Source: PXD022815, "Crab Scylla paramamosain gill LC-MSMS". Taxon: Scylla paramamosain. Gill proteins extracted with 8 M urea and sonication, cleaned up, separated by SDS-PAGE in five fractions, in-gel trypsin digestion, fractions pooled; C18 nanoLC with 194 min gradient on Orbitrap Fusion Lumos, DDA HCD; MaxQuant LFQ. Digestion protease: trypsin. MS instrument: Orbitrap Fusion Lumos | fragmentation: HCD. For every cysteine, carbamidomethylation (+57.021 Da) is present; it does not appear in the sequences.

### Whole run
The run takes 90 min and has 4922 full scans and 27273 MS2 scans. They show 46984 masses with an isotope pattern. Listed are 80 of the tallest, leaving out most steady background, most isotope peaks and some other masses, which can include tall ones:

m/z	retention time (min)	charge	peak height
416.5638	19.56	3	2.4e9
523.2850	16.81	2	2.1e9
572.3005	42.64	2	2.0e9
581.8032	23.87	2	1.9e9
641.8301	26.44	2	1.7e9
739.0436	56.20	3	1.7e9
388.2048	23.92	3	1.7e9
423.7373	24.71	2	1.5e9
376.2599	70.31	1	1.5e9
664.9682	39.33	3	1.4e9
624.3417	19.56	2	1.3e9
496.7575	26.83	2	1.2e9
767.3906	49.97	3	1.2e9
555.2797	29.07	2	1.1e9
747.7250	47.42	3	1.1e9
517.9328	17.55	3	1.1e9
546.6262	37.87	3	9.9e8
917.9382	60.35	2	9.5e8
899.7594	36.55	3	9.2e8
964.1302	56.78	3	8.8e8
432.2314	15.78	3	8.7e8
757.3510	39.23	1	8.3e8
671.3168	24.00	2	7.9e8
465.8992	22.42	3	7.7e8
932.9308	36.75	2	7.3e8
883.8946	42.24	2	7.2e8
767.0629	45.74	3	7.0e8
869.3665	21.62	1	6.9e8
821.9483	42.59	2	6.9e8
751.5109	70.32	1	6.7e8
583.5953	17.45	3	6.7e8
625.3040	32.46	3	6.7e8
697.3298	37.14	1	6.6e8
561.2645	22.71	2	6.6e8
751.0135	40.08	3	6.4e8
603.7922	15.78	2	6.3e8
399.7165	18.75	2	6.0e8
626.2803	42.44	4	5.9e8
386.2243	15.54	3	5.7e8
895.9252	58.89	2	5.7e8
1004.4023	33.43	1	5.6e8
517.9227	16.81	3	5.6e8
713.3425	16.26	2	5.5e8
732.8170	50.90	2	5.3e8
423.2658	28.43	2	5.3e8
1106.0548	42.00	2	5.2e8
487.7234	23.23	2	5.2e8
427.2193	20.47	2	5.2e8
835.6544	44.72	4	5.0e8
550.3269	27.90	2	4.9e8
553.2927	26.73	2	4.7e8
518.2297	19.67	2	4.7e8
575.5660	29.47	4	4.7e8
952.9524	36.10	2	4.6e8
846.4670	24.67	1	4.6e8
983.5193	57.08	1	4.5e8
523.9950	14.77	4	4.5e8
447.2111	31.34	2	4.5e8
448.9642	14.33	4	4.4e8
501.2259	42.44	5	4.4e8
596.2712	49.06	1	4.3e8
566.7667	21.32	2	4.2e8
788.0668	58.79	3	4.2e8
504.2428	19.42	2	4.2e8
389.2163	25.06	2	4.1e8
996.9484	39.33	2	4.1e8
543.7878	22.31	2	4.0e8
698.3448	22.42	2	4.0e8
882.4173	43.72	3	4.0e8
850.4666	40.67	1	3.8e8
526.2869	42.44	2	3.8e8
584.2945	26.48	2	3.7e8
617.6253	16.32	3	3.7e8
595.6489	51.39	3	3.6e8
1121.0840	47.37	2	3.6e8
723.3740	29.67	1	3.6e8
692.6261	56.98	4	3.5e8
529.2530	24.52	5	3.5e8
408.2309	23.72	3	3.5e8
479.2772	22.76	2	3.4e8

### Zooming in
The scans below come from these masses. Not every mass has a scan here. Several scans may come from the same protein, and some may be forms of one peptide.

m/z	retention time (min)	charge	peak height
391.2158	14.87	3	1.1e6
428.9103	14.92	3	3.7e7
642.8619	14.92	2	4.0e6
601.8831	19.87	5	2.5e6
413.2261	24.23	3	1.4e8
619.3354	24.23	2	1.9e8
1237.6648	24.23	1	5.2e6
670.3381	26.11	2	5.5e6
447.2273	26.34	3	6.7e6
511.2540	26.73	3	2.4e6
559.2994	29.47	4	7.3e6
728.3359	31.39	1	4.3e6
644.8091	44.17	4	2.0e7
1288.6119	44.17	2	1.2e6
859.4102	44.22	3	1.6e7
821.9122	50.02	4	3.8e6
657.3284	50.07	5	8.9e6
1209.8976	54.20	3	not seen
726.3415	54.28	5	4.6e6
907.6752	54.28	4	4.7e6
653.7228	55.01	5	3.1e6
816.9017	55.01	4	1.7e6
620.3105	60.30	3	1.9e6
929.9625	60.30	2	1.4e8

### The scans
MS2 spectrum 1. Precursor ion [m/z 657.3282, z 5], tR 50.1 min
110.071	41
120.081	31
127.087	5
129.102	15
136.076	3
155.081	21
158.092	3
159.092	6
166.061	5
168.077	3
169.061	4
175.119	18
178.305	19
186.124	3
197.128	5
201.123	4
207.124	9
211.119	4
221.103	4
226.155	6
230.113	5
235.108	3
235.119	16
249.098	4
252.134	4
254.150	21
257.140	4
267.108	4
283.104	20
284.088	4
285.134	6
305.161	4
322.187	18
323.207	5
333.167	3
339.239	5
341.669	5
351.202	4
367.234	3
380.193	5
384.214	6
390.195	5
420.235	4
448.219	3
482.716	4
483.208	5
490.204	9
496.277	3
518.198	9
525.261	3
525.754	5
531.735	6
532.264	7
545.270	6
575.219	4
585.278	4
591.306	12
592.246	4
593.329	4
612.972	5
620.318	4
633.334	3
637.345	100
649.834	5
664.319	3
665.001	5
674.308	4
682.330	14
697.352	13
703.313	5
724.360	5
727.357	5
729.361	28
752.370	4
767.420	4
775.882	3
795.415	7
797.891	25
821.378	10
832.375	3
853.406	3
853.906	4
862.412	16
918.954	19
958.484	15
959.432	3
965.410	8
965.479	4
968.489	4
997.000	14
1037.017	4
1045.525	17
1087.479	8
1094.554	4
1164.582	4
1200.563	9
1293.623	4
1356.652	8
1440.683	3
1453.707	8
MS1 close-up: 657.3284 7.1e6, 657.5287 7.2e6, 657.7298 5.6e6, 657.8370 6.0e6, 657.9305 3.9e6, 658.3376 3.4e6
Ions assigned:
637.345: y5
110.071: immonium H
120.081: immonium F
729.361: y12(2+)
797.891: y13(2+)
155.081: int PG
254.150: int PGV
283.104: b3-H2O
918.954: y15(2+)
175.119: y1
322.187: y2
1045.525: y18(2+)
862.412: y14(2+)
235.119: int PH
997.000: y17(2+)
682.330: int PHGKFD
697.352: y18(3+)
591.306: y10(2+)
207.124: int PH-CO
518.198: b5-NH3
965.410: b9-NH3
532.264: y13(3+)
285.134: int HF
703.313: b7-NH3
127.087: int PG-CO
380.193: int LEH
612.972: y15(3+)
665.001: y17(3+)
483.208: b9-NH3(2+)
267.108: int EH
351.202: int PPGV
575.219: b6-NH3
593.329: int PPGVLE
592.246: b6
252.134: int PPG
620.318: y5-NH3
284.088: b3-NH3
305.161: y2-NH3
968.489: y16(2+)
1164.582: y10-NH3
420.235: int PHGK
1293.623: y11-NH3
482.716: b9-H2O(2+)
257.140: int HF-CO
249.098: int EH-H2O
853.906: y14-NH3(2+)
752.370: y6
1037.017: y18-NH3(2+)
169.061: b2-NH3
496.277: int PGVLE
168.077: b2-H2O
158.092: a2
367.234: int PGVL
1440.683: y12-NH3
633.334: int PGVLEH
448.219: int GKFD
853.406: y14-H2O(2+)
186.124: int GK
Sequence: QGDPHGKFDLPPGVLEHFETATRDPAFFR as its M+1 isotope - 90%

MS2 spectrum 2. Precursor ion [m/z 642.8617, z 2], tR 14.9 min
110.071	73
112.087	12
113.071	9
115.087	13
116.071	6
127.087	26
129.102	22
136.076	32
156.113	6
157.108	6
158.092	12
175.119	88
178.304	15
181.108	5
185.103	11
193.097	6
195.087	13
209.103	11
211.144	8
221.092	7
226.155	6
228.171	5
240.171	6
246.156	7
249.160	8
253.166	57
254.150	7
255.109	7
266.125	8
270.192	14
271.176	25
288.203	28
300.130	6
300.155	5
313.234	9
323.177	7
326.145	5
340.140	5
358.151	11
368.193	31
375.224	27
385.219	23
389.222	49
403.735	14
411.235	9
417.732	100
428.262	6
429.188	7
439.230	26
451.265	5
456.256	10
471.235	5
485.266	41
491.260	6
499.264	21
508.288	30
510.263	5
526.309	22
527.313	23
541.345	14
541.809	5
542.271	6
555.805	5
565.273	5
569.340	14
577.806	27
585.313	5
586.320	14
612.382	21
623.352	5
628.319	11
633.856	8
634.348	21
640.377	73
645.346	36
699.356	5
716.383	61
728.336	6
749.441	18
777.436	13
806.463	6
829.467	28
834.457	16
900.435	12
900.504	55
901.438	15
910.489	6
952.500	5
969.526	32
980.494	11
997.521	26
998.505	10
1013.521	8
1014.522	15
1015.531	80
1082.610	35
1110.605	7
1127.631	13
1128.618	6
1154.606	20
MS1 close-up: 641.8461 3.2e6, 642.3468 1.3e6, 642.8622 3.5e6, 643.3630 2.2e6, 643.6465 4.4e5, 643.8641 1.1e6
Ions assigned:
417.732: b8(2+)
175.119: y1
1015.531: y9
110.071: immonium H
640.377: b6
716.383: y6
253.166: b2-NH3
900.504: y8
389.222: b7(2+)
645.346: y5
1082.610: a10
136.076: immonium Y
969.526: a9
368.193: b3-NH3
508.288: y4
829.467: y7
288.203: y2
577.806: y10-NH3(2+)
439.230: b4-NH3
997.521: b9
271.176: y2-NH3
385.219: b3
499.264: b9(2+)
634.348: prec-NH3(2+)
612.382: a6
1154.606: y10-NH3
749.441: a7
834.457: b8
586.320: y10(2+)
569.340: b5
541.345: a5
270.192: b2
777.436: b7
195.087: int HG
112.087: immonium R-NH3
158.092: y1-NH3
628.319: y5-NH3
358.151: int HGY
209.103: int AH
980.494: b9-NH3
998.505: y9-NH3
456.256: b4
633.856: prec-H2O(2+)
266.125: int AHG
429.188: int AHGY
221.092: int GY
1110.605: b10
323.177: y5(2+)
491.260: y4-NH3
428.262: a4
157.108: y1-H2O
193.097: int GY-CO
806.463: a8
699.356: y6-NH3
300.155: int DAI
451.265: y3
623.352: b6-NH3
181.108: int AH-CO
471.235: int HGYI
555.805: b10(2+)
Sequence: IRDAIAHGYIR - 99%

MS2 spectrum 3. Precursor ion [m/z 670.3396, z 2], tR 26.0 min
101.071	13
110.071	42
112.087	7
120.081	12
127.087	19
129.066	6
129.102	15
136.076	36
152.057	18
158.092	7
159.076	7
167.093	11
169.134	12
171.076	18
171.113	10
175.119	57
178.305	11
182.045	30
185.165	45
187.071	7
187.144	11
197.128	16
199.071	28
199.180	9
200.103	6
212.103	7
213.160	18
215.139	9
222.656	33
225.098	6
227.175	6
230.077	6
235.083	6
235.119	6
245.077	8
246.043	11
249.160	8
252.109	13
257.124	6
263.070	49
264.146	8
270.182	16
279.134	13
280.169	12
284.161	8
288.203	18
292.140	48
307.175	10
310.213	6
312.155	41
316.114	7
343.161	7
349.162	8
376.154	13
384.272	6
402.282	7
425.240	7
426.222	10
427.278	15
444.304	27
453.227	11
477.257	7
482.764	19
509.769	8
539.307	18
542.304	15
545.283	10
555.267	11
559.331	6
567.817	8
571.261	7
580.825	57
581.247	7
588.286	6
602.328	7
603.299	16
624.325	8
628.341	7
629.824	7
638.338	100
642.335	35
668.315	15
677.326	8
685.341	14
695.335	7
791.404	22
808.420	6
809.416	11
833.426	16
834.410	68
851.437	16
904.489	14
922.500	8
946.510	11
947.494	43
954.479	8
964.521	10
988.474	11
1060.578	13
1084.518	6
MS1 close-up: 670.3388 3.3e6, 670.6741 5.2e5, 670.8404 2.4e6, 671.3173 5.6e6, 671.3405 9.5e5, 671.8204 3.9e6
Ions assigned:
638.338: prec-CH4SO(2+)
834.410: y6-NH3
175.119: y1
263.070: b2
947.494: y7-NH3
312.155: b3-CH4SO
136.076: immonium Y
199.071: b2-CH4SO
444.304: y3
482.764: y7(2+)
288.203: y2
539.307: y8(2+)
833.426: y6-H2O
851.437: y6
542.304: y4-NH3
427.278: y3-NH3
376.154: b3
1060.578: y8-NH3
946.510: y7-H2O
988.474: b8-CH4SO
426.222: y6(2+)
964.521: y7
158.092: y1-NH3
112.087: immonium R-NH3
425.240: b4-CH4SO
559.331: y4
Sequence: DM(+15.99)LLYEDRIR - 99%

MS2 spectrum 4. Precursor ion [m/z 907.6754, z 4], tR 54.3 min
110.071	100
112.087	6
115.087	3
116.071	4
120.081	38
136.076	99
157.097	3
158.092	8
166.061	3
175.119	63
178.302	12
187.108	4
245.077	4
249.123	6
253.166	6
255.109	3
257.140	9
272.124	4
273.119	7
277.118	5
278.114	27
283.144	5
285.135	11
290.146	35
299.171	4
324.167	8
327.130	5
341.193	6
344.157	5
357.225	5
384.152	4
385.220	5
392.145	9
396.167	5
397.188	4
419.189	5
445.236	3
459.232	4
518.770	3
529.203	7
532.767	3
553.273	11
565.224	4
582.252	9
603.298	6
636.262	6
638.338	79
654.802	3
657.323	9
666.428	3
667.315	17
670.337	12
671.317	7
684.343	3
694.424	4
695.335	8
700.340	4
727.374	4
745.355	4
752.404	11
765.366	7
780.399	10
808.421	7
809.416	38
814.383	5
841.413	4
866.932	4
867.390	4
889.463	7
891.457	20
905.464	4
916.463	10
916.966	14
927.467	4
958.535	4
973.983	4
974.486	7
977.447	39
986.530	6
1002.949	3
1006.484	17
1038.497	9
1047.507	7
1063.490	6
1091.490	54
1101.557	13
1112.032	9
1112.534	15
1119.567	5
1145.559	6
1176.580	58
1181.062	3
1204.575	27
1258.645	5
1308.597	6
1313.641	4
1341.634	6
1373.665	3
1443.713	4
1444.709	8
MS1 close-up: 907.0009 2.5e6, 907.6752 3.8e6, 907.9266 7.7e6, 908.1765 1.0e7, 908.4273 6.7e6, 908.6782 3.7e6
Ions assigned:
110.071: immonium H
136.076: immonium Y
638.338: y10-CH4SO(2+)
175.119: y1
1176.580: a11
1091.490: b10
977.447: b9
809.416: y14-CH4SO(2+)
120.081: immonium F
290.146: y2
1204.575: b11
278.114: b3
891.457: y7-CH4SO
1006.484: y8-CH4SO
667.315: int PSRPDN
670.337: y10(2+)
285.135: int HF
553.273: int PSRPD
257.140: int HF-CO
392.145: int FED
582.252: y4
695.335: y5
158.092: y1-NH3
671.317: b12(2+)
808.421: y6
765.366: b7
529.203: int HFED
273.119: y2-NH3
341.193: int PSR
1063.490: a10
112.087: immonium R-NH3
1341.634: b12
249.123: int FE-CO
419.189: y3
385.220: int DIR
277.118: int FE
327.130: int PDN
1313.641: a12
272.124: int VDG
245.077: int ED
565.224: y4-NH3
841.413: y14(2+)
157.097: int GV
Sequence: GGYFPSRPDNIHFEDVDGVADIRDM(+15.99)LLYEDR - 90%

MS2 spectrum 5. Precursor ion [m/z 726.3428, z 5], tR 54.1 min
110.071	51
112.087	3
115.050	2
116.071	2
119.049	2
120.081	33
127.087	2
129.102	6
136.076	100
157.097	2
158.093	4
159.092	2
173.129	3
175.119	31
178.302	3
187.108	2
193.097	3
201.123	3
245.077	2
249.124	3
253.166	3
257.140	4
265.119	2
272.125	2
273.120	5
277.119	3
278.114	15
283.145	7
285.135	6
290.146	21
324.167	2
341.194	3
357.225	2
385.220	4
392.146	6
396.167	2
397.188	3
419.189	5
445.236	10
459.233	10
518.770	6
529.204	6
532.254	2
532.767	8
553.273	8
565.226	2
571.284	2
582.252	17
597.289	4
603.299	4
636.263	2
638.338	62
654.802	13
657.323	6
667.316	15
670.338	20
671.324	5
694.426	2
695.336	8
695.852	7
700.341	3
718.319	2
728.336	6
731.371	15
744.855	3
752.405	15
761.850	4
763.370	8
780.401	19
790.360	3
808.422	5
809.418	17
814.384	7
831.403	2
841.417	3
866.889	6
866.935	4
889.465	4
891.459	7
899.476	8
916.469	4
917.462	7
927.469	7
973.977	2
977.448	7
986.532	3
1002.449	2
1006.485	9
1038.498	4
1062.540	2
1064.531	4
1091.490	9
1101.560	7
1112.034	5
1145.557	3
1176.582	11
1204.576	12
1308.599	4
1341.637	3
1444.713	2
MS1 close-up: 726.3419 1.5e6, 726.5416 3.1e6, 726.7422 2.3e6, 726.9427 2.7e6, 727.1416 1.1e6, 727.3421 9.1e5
Same neutral mass as scan 4, in a different charge state and at about the same time. Shared peaks include scan 4's y1, y2, y3, y4, y5, y6, y10(2+) and y14(2+).
Ions assigned:
136.076: immonium Y
638.338: y10-CH4SO(2+)
110.071: immonium H
120.081: immonium F
175.119: y1
290.146: y2
670.338: y10(2+)
582.252: y4
809.418: y14-CH4SO(2+)
667.316: int PSRPDN
731.371: y12-CH4SO(2+)
278.114: b3
1204.576: b11
1176.582: a11
1006.485: y8-CH4SO
1091.490: b10
763.370: y12(2+)
695.336: y5
553.273: int PSRPD
891.459: y7-CH4SO
977.448: b9
529.204: int HFED
866.889: b15(2+)
285.135: int HF
392.146: int FED
129.102: int GV-CO
419.189: y3
671.324: b12(2+)
273.120: y2-NH3
808.422: y6
158.093: y1-NH3
257.140: int HF-CO
385.220: int DIR
249.124: int FE-CO
1341.637: b12
277.119: int FE
341.194: int PSR
841.417: y14(2+)
112.087: immonium R-NH3
744.855: b13(2+)
157.097: int GV
565.226: y4-NH3
272.125: int VDG
115.050: b2
245.077: int ED
1002.449: b18(2+)
532.254: int IRDM(+15.99)
Sequence: GGYFPSRPDNIHFEDVDGVADIRDM(+15.99)LLYEDR - 99%

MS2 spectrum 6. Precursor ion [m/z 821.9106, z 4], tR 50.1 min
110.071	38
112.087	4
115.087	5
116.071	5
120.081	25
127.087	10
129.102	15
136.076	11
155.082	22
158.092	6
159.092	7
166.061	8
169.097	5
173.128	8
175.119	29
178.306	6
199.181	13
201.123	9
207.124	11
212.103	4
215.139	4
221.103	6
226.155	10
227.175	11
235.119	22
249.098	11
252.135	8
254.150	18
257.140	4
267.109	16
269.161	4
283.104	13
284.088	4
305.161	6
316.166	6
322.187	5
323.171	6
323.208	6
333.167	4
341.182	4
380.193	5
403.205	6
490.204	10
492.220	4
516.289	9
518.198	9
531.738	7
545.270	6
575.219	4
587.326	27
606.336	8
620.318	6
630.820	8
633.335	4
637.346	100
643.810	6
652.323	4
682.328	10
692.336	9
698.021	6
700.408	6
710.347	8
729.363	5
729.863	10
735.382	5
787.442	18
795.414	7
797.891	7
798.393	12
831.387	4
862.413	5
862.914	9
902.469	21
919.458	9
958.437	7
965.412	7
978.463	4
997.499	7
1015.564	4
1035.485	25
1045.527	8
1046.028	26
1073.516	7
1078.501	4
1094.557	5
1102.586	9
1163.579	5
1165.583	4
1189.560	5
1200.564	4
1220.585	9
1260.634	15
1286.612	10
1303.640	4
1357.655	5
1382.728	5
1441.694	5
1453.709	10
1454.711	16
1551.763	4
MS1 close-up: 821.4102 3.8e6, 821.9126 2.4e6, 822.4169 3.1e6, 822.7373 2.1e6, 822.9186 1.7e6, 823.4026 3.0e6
Ions assigned:
637.346: y5
110.071: immonium H
175.119: y1
1046.028: y18(2+) 13C
120.081: immonium F
254.150: int PGV
283.104: b3-H2O
798.393: y13(2+) 13C
682.328: int PHGKFD
729.863: y12(2+) 13C
518.198: b5-NH3
862.914: y14(2+) 13C
1045.527: y18(2+)
252.135: int PPG
965.412: b9-NH3
797.891: y13(2+)
316.166: int PAF
305.161: y2-NH3
158.092: a2
620.318: y5-NH3
380.193: int LEH
322.187: y2
862.413: y14(2+)
729.363: y12(2+)
633.335: int PGVLEH
284.088: b3-NH3
112.087: immonium R-NH3
575.219: b6-NH3
1078.501: b10-NH3
Sequence: QGDPHGKFDLPPGVLEHFETATRDPAFFR as its M+3 isotope - 90%
Likely also present: EHKDSLPPYTKEDLEFPGVSIDSIALNNR [z=4] - b2 267.109, y3 403.205, y4 516.289, y5 587.326, y6 700.408, b6 710.347, y7 787.442, y8 902.469, y10 1102.586

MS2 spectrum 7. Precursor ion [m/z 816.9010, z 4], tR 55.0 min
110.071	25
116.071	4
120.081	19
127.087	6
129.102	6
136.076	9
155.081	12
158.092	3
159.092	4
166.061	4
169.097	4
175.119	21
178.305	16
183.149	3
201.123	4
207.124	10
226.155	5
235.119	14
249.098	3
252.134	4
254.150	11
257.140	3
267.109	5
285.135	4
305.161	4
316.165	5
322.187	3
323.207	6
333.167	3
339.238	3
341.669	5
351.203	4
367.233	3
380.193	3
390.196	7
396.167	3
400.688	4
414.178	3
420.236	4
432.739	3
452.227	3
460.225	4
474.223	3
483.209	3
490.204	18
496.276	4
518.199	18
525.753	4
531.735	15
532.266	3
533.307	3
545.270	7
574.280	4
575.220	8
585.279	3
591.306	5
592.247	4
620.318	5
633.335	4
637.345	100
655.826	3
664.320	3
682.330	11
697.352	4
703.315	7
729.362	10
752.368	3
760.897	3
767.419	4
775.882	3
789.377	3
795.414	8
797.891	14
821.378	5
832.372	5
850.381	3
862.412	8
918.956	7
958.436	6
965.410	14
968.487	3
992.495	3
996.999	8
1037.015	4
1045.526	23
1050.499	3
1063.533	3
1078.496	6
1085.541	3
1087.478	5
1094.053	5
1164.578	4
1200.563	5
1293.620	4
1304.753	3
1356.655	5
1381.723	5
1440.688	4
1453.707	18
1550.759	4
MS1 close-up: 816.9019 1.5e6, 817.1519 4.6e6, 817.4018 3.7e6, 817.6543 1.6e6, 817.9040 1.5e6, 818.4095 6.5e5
Ions assigned:
637.345: y5
110.071: immonium H
1045.526: y18(2+)
175.119: y1
120.081: immonium F
490.204: a5
518.199: b5
965.410: b9
797.891: y13(2+)
235.119: int PH
155.081: int PG
254.150: int PGV
682.330: int PHGKFD
207.124: int PH-CO
729.362: y12(2+)
862.412: y14(2+)
996.999: y17(2+)
575.220: b6
918.956: y15(2+)
703.315: b7
127.087: int PG-CO
1078.496: b10
832.372: b8-H2O
591.306: y10(2+)
267.109: int EH
316.165: int PAF
1094.053: y19(2+)
620.318: y5-NH3
351.203: int PPGV
697.352: y18(3+)
285.135: int HF
1293.620: y11-NH3
1037.015: y18-NH3(2+)
305.161: y2-NH3
1440.688: y12-NH3
169.097: int PA
252.134: int PPG
496.276: int PGVLE
1164.578: y10-NH3
420.236: int PHGK
633.335: int PGVLEH
850.381: b8
655.826: y11(2+)
968.487: y16(2+)
483.209: b9(2+)
249.098: int EH-H2O
752.368: y6
380.193: int LEH
322.187: y2
1063.533: y9-NH3
367.233: int PGVL
257.140: int HF-CO
414.178: int EHF
396.167: int EHF-H2O
1050.499: a10
789.377: y13-NH3(2+)
532.266: y13(3+)
158.092: y1-NH3
452.227: y3-NH3
1085.541: y19-NH3(2+)
992.495: y8-NH3
Sequence: (-17.03)-QGDPHGKFDLPPGVLEHFETATRDPAFFR - 99%

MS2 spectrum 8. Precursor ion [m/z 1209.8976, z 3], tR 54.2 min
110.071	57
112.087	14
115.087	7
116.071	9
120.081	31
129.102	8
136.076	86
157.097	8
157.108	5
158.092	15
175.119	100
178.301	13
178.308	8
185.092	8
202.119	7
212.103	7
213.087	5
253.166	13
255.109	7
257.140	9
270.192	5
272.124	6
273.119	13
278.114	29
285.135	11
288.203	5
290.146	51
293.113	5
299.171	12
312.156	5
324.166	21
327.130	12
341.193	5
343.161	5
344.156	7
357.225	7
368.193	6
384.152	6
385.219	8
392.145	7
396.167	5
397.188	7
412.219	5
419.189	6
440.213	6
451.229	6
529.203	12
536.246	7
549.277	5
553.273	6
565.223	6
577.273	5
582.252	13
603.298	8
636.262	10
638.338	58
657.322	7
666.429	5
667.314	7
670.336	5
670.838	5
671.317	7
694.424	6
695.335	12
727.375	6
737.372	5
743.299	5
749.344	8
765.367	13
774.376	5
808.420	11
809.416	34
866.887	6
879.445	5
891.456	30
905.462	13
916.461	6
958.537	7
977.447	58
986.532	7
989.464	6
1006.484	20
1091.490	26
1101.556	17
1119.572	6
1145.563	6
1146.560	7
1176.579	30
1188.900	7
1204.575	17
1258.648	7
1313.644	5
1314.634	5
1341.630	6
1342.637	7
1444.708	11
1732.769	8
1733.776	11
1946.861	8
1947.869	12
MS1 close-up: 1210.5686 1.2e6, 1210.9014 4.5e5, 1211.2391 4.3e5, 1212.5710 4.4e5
Same neutral mass as scan 4, at another charge and at about the same time. The peaks in common include that scan's b12(2+), y1, y2, y3, y4, y5, y6 and y10(2+).
Ions assigned:
175.119: y1
136.076: immonium Y
638.338: y10-CH4SO(2+)
977.447: b9
110.071: immonium H
290.146: y2
120.081: immonium F
891.456: y7-CH4SO
1176.579: a11
278.114: b3
1091.490: b10
1006.484: y8-CH4SO
1204.575: b11
158.092: y1-NH3
112.087: immonium R-NH3
582.252: y4
273.119: y2-NH3
765.367: b7
327.130: int PDN
695.335: y5
1947.869: b17 13C
529.203: int HFED
1733.776: b15 13C
285.135: int HF
808.420: y6
257.140: int HF-CO
385.219: int DIR
1946.861: b17
157.097: int GV
129.102: int GV-CO
185.092: int PS
1732.769: b15
671.317: b12(2+)
392.145: int FED
667.314: int PSRPDN
1342.637: b12 13C
866.887: b15(2+)
1341.630: b12
553.273: int PSRPD
565.223: y4-NH3
440.213: int PDNI
272.124: int VDG
419.189: y3
577.273: int PDNIH
343.161: int DNI
737.372: a7
670.838: y10(2+) 13C
213.087: int PD
341.193: int PSR
270.192: int IR
670.336: y10(2+)
157.108: y1-H2O
293.113: int YE
1313.644: a12
Sequence: GGYFPSRPDNIHFEDVDGVADIRDM(+15.99)LLYEDR - 99%

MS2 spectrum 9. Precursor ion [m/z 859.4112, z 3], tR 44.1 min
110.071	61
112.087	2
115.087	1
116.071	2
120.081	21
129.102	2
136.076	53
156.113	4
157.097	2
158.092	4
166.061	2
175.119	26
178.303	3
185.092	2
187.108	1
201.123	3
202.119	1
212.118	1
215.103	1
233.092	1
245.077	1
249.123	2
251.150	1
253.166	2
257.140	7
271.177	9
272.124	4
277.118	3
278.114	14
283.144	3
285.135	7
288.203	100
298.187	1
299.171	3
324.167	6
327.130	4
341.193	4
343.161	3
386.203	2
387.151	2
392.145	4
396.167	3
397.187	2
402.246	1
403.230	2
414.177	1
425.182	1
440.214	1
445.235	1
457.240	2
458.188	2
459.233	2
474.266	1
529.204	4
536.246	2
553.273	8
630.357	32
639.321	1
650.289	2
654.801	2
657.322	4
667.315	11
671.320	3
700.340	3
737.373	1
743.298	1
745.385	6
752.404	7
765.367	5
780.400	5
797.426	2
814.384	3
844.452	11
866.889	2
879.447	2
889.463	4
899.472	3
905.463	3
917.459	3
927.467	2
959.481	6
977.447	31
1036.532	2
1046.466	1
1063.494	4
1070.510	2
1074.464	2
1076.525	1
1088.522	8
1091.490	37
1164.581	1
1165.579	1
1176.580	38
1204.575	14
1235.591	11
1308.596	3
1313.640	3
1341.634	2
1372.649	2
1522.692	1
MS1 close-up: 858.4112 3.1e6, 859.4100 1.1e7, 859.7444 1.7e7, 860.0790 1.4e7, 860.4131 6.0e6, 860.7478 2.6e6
Relative to scan 8, this peptide measures about 1051.46 Da lighter. The peaks in common include that scan's b7, b9, b10, b11, b12, b12(2+), b15(2+) and y1.
Ions assigned:
288.203: y2
110.071: immonium H
136.076: immonium Y
1176.580: a11
1091.490: b10
630.357: y6
977.447: b9
175.119: y1
120.081: immonium F
1204.575: b11
278.114: b3
667.315: int PSRPDN
844.452: y8
1235.591: y11
271.177: y2-NH3
1088.522: y10
553.273: int PSRPD
285.135: int HF
257.140: int HF-CO
959.481: y9
745.385: y7
765.367: b7
158.092: y1-NH3
392.145: int FED
1063.494: a10
327.130: int PDN
272.124: int VDG
529.204: int HFED
341.193: int PSR
396.167: int HFE-H2O
671.320: b12(2+)
343.161: int DNI
277.118: int FE
1313.640: a12
249.123: int FE-CO
386.203: y3-NH3
1341.634: b12
157.097: int GV
397.187: a4
1372.649: y12
1070.510: y10-H2O
112.087: immonium R-NH3
1074.464: b10-NH3
129.102: int GV-CO
536.246: y10-NH3(2+)
457.240: y4-NH3
403.230: y3
866.889: b15(2+)
387.151: int DVDG
185.092: int PS
737.373: a7
440.214: int PDNI
474.266: y4
245.077: int ED
187.108: int DV-CO
202.119: y3(2+)
1076.525: y19(2+)
251.150: int IH
215.103: int DV
425.182: b4
414.177: int HFE
Sequence: GGYFPSRPDNIHFEDVDGVADIR - 99%

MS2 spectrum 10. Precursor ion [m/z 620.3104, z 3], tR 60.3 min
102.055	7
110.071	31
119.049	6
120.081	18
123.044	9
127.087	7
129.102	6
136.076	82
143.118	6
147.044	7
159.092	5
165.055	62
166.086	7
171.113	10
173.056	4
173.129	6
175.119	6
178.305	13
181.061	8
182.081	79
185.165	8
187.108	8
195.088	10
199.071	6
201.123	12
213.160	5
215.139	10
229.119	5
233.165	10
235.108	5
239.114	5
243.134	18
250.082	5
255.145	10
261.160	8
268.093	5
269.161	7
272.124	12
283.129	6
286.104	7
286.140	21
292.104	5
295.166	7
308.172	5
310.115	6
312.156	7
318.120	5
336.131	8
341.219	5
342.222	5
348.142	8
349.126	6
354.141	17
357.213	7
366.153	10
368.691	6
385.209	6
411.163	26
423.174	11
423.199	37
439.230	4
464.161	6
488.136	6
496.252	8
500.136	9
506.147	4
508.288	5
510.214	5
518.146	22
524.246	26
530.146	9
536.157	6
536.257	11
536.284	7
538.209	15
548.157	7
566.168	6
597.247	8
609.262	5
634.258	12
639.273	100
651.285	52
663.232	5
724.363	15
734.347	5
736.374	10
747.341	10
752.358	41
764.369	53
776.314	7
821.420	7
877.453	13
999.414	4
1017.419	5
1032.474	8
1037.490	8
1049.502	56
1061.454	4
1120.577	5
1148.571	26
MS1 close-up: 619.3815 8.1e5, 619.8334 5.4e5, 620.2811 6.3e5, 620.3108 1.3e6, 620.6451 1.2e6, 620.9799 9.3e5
Ions assigned:
136.076: immonium Y
182.081: y1
1049.502: b10
764.369: b7
651.285: b6
423.199: int HGID
110.071: immonium H
1148.571: b11
286.140: int GID
877.453: b8
634.258: b6-NH3
272.124: int GDV
536.257: b5
423.174: b4
747.341: b7-NH3
736.374: a7
366.153: b3
1032.474: b10-NH3
348.142: b3-H2O
295.166: y2
102.055: immonium E
349.126: b3-NH3
385.209: int LGDV
308.172: int HGI
1120.577: a11
439.230: b8(2+)
Sequence: NNHGIDILGDVIESSLY - 99%

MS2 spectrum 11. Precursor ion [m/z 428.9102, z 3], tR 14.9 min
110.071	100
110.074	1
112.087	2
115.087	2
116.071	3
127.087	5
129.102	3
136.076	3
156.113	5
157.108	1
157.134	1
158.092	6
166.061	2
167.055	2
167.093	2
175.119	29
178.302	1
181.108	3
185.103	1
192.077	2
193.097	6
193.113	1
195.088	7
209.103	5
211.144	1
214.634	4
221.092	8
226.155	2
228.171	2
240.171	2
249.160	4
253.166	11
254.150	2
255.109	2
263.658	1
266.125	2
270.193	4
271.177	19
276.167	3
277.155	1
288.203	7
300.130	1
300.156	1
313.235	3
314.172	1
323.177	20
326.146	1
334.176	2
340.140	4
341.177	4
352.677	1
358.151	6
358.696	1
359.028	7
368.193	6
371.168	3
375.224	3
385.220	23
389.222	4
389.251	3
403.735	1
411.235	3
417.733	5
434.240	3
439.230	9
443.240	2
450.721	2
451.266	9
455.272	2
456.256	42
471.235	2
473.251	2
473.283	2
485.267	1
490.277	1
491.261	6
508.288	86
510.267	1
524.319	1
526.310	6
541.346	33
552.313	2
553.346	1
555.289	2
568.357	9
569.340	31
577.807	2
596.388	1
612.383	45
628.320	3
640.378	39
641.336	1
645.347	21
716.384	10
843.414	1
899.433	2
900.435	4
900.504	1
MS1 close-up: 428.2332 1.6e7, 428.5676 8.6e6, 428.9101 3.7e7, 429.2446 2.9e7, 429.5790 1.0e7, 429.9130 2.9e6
The same neutral mass as scan 2, in a different charge state and at about the same time. The peaks in common include scan 2's y1, y2, y3, y4, y5, y5(2+), y6 and y8.
Ions assigned:
110.071: immonium H
508.288: y4
612.383: a6
456.256: b4
640.378: b6
541.346: a5
569.340: b5
175.119: y1
385.220: b3
645.347: y5
323.177: y5(2+)
271.177: y2-NH3
253.166: b2-NH3
716.384: y6
451.266: y3
439.230: b4-NH3
221.092: int GY
195.088: int HG
288.203: y2
358.151: int HGY
158.092: y1-NH3
193.097: int GY-CO
368.193: b3-NH3
491.261: y4-NH3
127.087: b2-NH3(2+)
209.103: int AH
417.733: b8(2+)
270.193: b2
249.160: int YI-CO
389.222: b7(2+)
136.076: immonium Y
181.108: int AH-CO
628.320: y5-NH3
276.167: b5-H2O(2+)
434.240: y3-NH3
577.807: y10-NH3(2+)
471.235: int HGYI
112.087: immonium R-NH3
266.125: int AHG
334.176: int GYI
552.313: b5-NH3
167.093: int HG-CO
193.113: b3(2+)
358.696: y6(2+)
277.155: int YI
300.156: int DAI
157.108: y1-H2O
900.504: y8
490.277: y4-H2O
Sequence: IRDAIAHGYIR - 99%

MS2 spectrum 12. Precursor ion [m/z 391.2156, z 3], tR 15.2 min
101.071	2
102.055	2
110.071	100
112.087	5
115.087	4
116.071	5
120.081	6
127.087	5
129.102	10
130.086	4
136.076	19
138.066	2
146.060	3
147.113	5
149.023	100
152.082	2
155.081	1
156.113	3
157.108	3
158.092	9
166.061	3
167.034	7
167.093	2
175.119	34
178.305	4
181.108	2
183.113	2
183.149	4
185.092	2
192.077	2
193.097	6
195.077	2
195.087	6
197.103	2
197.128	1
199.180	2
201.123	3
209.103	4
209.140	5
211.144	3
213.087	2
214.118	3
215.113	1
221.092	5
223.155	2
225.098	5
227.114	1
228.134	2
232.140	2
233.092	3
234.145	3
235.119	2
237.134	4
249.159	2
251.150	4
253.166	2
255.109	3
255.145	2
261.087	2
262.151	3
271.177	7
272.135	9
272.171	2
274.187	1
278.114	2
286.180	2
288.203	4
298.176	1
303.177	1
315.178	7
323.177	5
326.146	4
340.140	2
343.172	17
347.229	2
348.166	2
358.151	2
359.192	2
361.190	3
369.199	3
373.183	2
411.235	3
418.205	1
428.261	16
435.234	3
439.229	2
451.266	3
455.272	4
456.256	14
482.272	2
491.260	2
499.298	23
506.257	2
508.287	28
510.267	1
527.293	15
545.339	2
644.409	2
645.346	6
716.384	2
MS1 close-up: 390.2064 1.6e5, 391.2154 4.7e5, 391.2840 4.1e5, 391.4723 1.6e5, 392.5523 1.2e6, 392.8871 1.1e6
Against scan 11, this peptide measures about 113.08 Da lighter. Recurring here: scan 11's y1, y2, y3, y4, y5, y5(2+) and y6. Moved by the same mass, divided by the ion's charge: that scan's b3 to 272.135 (b2 here), b4 to 343.172 (b3 here), b5 to 456.256 (b4 here), b6 to 527.293 (b5 here), b8(2+) to 361.190 (b7(2+) here).
Ions assigned:
110.071: immonium H
175.119: y1
508.287: y4
499.298: a5
136.076: immonium Y
343.172: b3
428.261: a4
527.293: b5
456.256: b4
272.135: b2
158.092: y1-NH3
315.178: a3
271.177: y2-NH3
195.087: int HG
645.346: y5
193.097: int GY-CO
112.087: immonium R-NH3
221.092: int GY
323.177: y5(2+)
209.103: int AH
288.203: y2
326.146: b3-NH3
451.266: y3
157.108: y1-H2O
255.109: b2-NH3
361.190: b7(2+)
358.151: int HGY
181.108: int AH-CO
716.384: y6
255.145: b5-H2O(2+)
439.229: b4-NH3
491.260: y4-NH3
167.093: int HG-CO
510.267: b5-NH3
Sequence: RDAIAHGYIR - 99%

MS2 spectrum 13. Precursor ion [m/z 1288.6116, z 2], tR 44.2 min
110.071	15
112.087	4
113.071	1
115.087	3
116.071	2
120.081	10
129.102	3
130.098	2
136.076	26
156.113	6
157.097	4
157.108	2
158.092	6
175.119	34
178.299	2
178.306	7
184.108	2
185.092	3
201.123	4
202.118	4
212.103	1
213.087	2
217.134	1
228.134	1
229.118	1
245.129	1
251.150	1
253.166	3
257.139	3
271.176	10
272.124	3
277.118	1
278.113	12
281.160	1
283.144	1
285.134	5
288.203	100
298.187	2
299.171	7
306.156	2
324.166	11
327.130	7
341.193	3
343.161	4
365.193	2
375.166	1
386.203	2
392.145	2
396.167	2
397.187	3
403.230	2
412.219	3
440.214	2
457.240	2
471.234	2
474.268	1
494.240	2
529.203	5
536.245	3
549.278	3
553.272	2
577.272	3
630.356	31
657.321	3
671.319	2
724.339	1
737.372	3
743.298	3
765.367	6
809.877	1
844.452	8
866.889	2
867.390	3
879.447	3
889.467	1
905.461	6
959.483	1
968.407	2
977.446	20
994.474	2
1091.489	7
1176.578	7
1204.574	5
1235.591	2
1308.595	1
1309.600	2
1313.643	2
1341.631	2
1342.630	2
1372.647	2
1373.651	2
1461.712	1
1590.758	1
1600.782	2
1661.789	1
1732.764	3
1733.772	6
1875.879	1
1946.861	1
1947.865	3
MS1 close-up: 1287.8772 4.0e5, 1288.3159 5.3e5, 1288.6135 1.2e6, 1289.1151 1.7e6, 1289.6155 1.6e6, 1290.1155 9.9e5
The same neutral mass as scan 9, in a different charge state and at about the same time. The peaks in common include that scan's y2, y3, y4, y6, y8, y9, y11 and y12.
Ions assigned:
288.203: y2
175.119: y1
630.356: y6
136.076: immonium Y
977.446: b9
110.071: immonium H
278.113: b3
271.176: y2-NH3
120.081: immonium F
844.452: y8
1176.578: a11
327.130: int PDN
1091.489: b10
158.092: y1-NH3
765.367: b7
1204.574: b11
529.203: int HFED
285.134: int HF
112.087: immonium R-NH3
343.161: int DNI
201.123: int DI-CO
157.097: int GV
272.124: int VDG
737.372: a7
185.092: int PS
341.193: int PSR
129.102: int GV-CO
867.390: b15(2+) 13C
1732.764: b15
577.272: int PDNIH
257.139: int HF-CO
553.272: int PSRPD
440.214: int PDNI
1373.651: y12 13C
457.240: y4-NH3
1235.591: y11
1313.643: a12
671.319: b12(2+)
403.230: y3
1342.630: b12 13C
365.193: int NIH
866.889: b15(2+)
1372.647: y12
392.145: int FED
386.203: y3-NH3
213.087: int PD
1341.631: b12
157.108: y1-H2O
277.118: int FE
959.483: y9
474.268: y4
251.150: int IH
229.118: int DI
217.134: int FP-CO
228.134: int NI
724.339: int PDNIHF
245.129: int FP
1946.861: b17
Sequence: GGYFPSRPDNIHFEDVDGVADIR - 99%

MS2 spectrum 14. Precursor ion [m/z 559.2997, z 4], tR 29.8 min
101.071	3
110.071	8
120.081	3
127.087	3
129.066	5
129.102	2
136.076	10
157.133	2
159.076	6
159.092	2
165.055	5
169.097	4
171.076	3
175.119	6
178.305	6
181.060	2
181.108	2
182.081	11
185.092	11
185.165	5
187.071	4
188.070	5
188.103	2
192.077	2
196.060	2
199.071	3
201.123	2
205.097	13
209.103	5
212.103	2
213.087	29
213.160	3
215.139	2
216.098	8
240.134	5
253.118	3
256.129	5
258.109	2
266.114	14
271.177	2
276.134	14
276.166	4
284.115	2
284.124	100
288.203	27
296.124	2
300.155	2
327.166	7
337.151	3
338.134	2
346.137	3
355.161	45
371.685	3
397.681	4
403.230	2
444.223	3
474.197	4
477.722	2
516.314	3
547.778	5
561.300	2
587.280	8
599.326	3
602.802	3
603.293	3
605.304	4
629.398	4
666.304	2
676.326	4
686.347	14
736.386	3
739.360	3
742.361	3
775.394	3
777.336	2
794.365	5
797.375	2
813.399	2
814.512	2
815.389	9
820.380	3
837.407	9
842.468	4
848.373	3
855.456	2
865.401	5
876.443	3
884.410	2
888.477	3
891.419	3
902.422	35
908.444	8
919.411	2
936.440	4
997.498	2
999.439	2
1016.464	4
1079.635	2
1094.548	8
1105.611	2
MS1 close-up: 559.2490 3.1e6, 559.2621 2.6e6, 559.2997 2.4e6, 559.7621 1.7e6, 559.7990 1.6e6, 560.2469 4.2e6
Ions assigned: nothing assigned
Sequence: none found

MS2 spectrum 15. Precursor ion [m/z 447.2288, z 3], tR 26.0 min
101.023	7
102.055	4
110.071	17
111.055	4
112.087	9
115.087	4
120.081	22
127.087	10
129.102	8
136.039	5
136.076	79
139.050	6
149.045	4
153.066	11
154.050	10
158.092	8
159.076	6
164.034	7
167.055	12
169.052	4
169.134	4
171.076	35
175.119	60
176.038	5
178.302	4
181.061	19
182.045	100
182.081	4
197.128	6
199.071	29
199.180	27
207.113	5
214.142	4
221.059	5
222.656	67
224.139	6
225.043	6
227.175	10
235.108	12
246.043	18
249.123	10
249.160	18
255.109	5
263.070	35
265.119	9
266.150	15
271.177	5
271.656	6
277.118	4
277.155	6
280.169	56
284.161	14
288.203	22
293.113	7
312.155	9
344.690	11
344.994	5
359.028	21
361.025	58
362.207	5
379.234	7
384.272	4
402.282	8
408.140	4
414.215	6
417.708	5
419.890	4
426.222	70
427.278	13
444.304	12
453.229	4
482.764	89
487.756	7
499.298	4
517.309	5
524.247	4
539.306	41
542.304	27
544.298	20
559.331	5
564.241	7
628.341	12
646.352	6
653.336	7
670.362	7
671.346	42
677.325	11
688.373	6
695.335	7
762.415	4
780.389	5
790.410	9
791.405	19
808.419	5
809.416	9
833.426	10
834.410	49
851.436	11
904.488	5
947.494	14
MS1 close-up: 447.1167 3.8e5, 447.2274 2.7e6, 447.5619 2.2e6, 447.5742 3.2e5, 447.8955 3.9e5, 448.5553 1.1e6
The same neutral mass as scan 3, in a different charge state and at about the same time. Shared peaks include that scan's y1, y2, y3, y4, y6, y6(2+), y7(2+) and y8(2+).
Ions assigned:
482.764: y7(2+)
136.076: immonium Y
426.222: y6(2+)
222.656: y3(2+)
175.119: y1
280.169: y4(2+)
834.410: y6-NH3
671.346: y5-NH3
539.306: y8(2+)
263.070: b2
199.071: b2-CH4SO
199.180: int LL-CO
542.304: y4-NH3
288.203: y2
249.160: int LY-CO
947.494: y7-NH3
427.278: y3-NH3
444.304: y3
344.690: y5(2+)
851.436: y6
833.426: y6-H2O
227.175: int LL
265.119: int YE-CO
312.155: b3-CH4SO
112.087: immonium R-NH3
158.092: y1-NH3
564.241: int YEDR
293.113: int YE
670.362: y5-H2O
688.373: y5
271.656: y4-NH3(2+)
277.155: int LY
417.708: y6-NH3(2+)
271.177: y2-NH3
559.331: y4
214.142: y3-NH3(2+)
102.055: immonium E
408.140: int YED
Sequence: DM(+15.99)LLYEDRIR - 99%

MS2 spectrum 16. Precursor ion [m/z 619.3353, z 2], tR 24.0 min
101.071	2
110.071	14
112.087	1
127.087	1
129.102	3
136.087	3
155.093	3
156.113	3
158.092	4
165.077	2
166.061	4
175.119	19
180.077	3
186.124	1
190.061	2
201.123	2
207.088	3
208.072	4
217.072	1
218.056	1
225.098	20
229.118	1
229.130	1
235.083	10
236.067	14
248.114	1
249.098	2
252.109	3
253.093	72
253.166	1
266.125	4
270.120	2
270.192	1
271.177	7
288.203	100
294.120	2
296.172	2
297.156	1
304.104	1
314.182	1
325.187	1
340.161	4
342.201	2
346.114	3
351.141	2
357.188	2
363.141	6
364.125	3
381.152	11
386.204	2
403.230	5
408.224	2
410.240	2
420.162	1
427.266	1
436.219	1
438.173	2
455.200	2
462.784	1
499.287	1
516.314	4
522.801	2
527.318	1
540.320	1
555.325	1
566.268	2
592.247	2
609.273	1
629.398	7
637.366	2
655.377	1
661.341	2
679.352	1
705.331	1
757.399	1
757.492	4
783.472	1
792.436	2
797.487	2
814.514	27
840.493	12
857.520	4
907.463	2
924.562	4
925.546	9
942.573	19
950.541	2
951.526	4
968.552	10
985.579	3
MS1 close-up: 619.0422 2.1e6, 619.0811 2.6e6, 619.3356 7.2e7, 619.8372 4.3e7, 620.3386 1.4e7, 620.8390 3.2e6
Ions assigned:
288.203: y2
253.093: b2
225.098: a2
175.119: y1
110.071: immonium H
840.493: y7-NH3
381.152: b3
968.552: y8-NH3
235.083: b2-H2O
629.398: y5
271.177: y2-NH3
363.141: b3-H2O
403.230: y3
516.314: y4
266.125: int HQ
857.520: y7
158.092: y1-NH3
364.125: b3-NH3
985.579: y8
438.173: b4
386.204: y3-NH3
592.247: b5-NH3
342.201: int IID
201.123: int ID-CO
357.188: int QGK(+43.01)
101.071: immonium Q
420.162: b4-H2O
609.273: b5
499.287: y4-NH3
229.118: int ID
783.472: y6-NH3
229.130: int GK(+43.01)
112.087: immonium R-NH3
270.192: y2-H2O
705.331: b6-NH3
Sequence: DHQGK(+43.01)IIDLR - 90%

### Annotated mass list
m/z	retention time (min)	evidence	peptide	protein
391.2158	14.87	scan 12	RDAIAHGYIR	Tyrosinase copper-binding domain-containing protein (A0AAW0T520)
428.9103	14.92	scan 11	IRDAIAHGYIR	Tyrosinase copper-binding domain-containing protein (A0AAW0T520)
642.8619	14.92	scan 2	IRDAIAHGYIR	Tyrosinase copper-binding domain-containing protein (A0AAW0T520)
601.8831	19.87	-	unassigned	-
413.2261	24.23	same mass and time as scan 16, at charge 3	DHQGK(+43.01)IIDLR	Tyrosinase copper-binding domain-containing protein (A0AAW0T520)
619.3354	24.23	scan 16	DHQGK(+43.01)IIDLR	Tyrosinase copper-binding domain-containing protein (A0AAW0T520)
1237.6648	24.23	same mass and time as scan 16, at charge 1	DHQGK(+43.01)IIDLR	Tyrosinase copper-binding domain-containing protein (A0AAW0T520)
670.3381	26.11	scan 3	DM(+15.99)LLYEDRIR	Tyrosinase copper-binding domain-containing protein (A0AAW0T520)
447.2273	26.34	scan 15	DM(+15.99)LLYEDRIR	Tyrosinase copper-binding domain-containing protein (A0AAW0T520)
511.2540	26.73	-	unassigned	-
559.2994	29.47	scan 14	unassigned	-
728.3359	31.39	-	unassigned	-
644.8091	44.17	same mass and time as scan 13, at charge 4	GGYFPSRPDNIHFEDVDGVADIR	Tyrosinase copper-binding domain-containing protein (A0AAW0T520)
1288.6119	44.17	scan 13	GGYFPSRPDNIHFEDVDGVADIR	Tyrosinase copper-binding domain-containing protein (A0AAW0T520)
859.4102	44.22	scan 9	GGYFPSRPDNIHFEDVDGVADIR	Tyrosinase copper-binding domain-containing protein (A0AAW0T520)
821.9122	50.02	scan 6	QGDPHGKFDLPPGVLEHFETATRDPAFFR as its M+3 isotope	Tyrosinase copper-binding domain-containing protein (A0AAW0T520)
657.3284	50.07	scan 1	QGDPHGKFDLPPGVLEHFETATRDPAFFR as its M+1 isotope	Tyrosinase copper-binding domain-containing protein (A0AAW0T520)
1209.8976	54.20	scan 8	GGYFPSRPDNIHFEDVDGVADIRDM(+15.99)LLYEDR	Tyrosinase copper-binding domain-containing protein (A0AAW0T520)
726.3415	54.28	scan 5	GGYFPSRPDNIHFEDVDGVADIRDM(+15.99)LLYEDR	Tyrosinase copper-binding domain-containing protein (A0AAW0T520)
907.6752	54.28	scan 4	GGYFPSRPDNIHFEDVDGVADIRDM(+15.99)LLYEDR	Tyrosinase copper-binding domain-containing protein (A0AAW0T520)
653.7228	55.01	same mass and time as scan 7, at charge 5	(-17.03)-QGDPHGKFDLPPGVLEHFETATRDPAFFR	Tyrosinase copper-binding domain-containing protein (A0AAW0T520)
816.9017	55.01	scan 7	(-17.03)-QGDPHGKFDLPPGVLEHFETATRDPAFFR	Tyrosinase copper-binding domain-containing protein (A0AAW0T520)
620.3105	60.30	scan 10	NNHGIDILGDVIESSLY	Tyrosinase copper-binding domain-containing protein (A0AAW0T520)
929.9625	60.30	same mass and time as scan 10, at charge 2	NNHGIDILGDVIESSLY	Tyrosinase copper-binding domain-containing protein (A0AAW0T520)

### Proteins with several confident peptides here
- Scans 1, 2, 3, 4, 5, 6, 7, 8, 9, 10, 11, 12, 13, 15 and 16: 8 peptides of Tyrosinase copper-binding domain-containing protein (O3P69_015327, A0AAW0T520). These scans cover residues 282-350 and 371-399 of its 668 residues.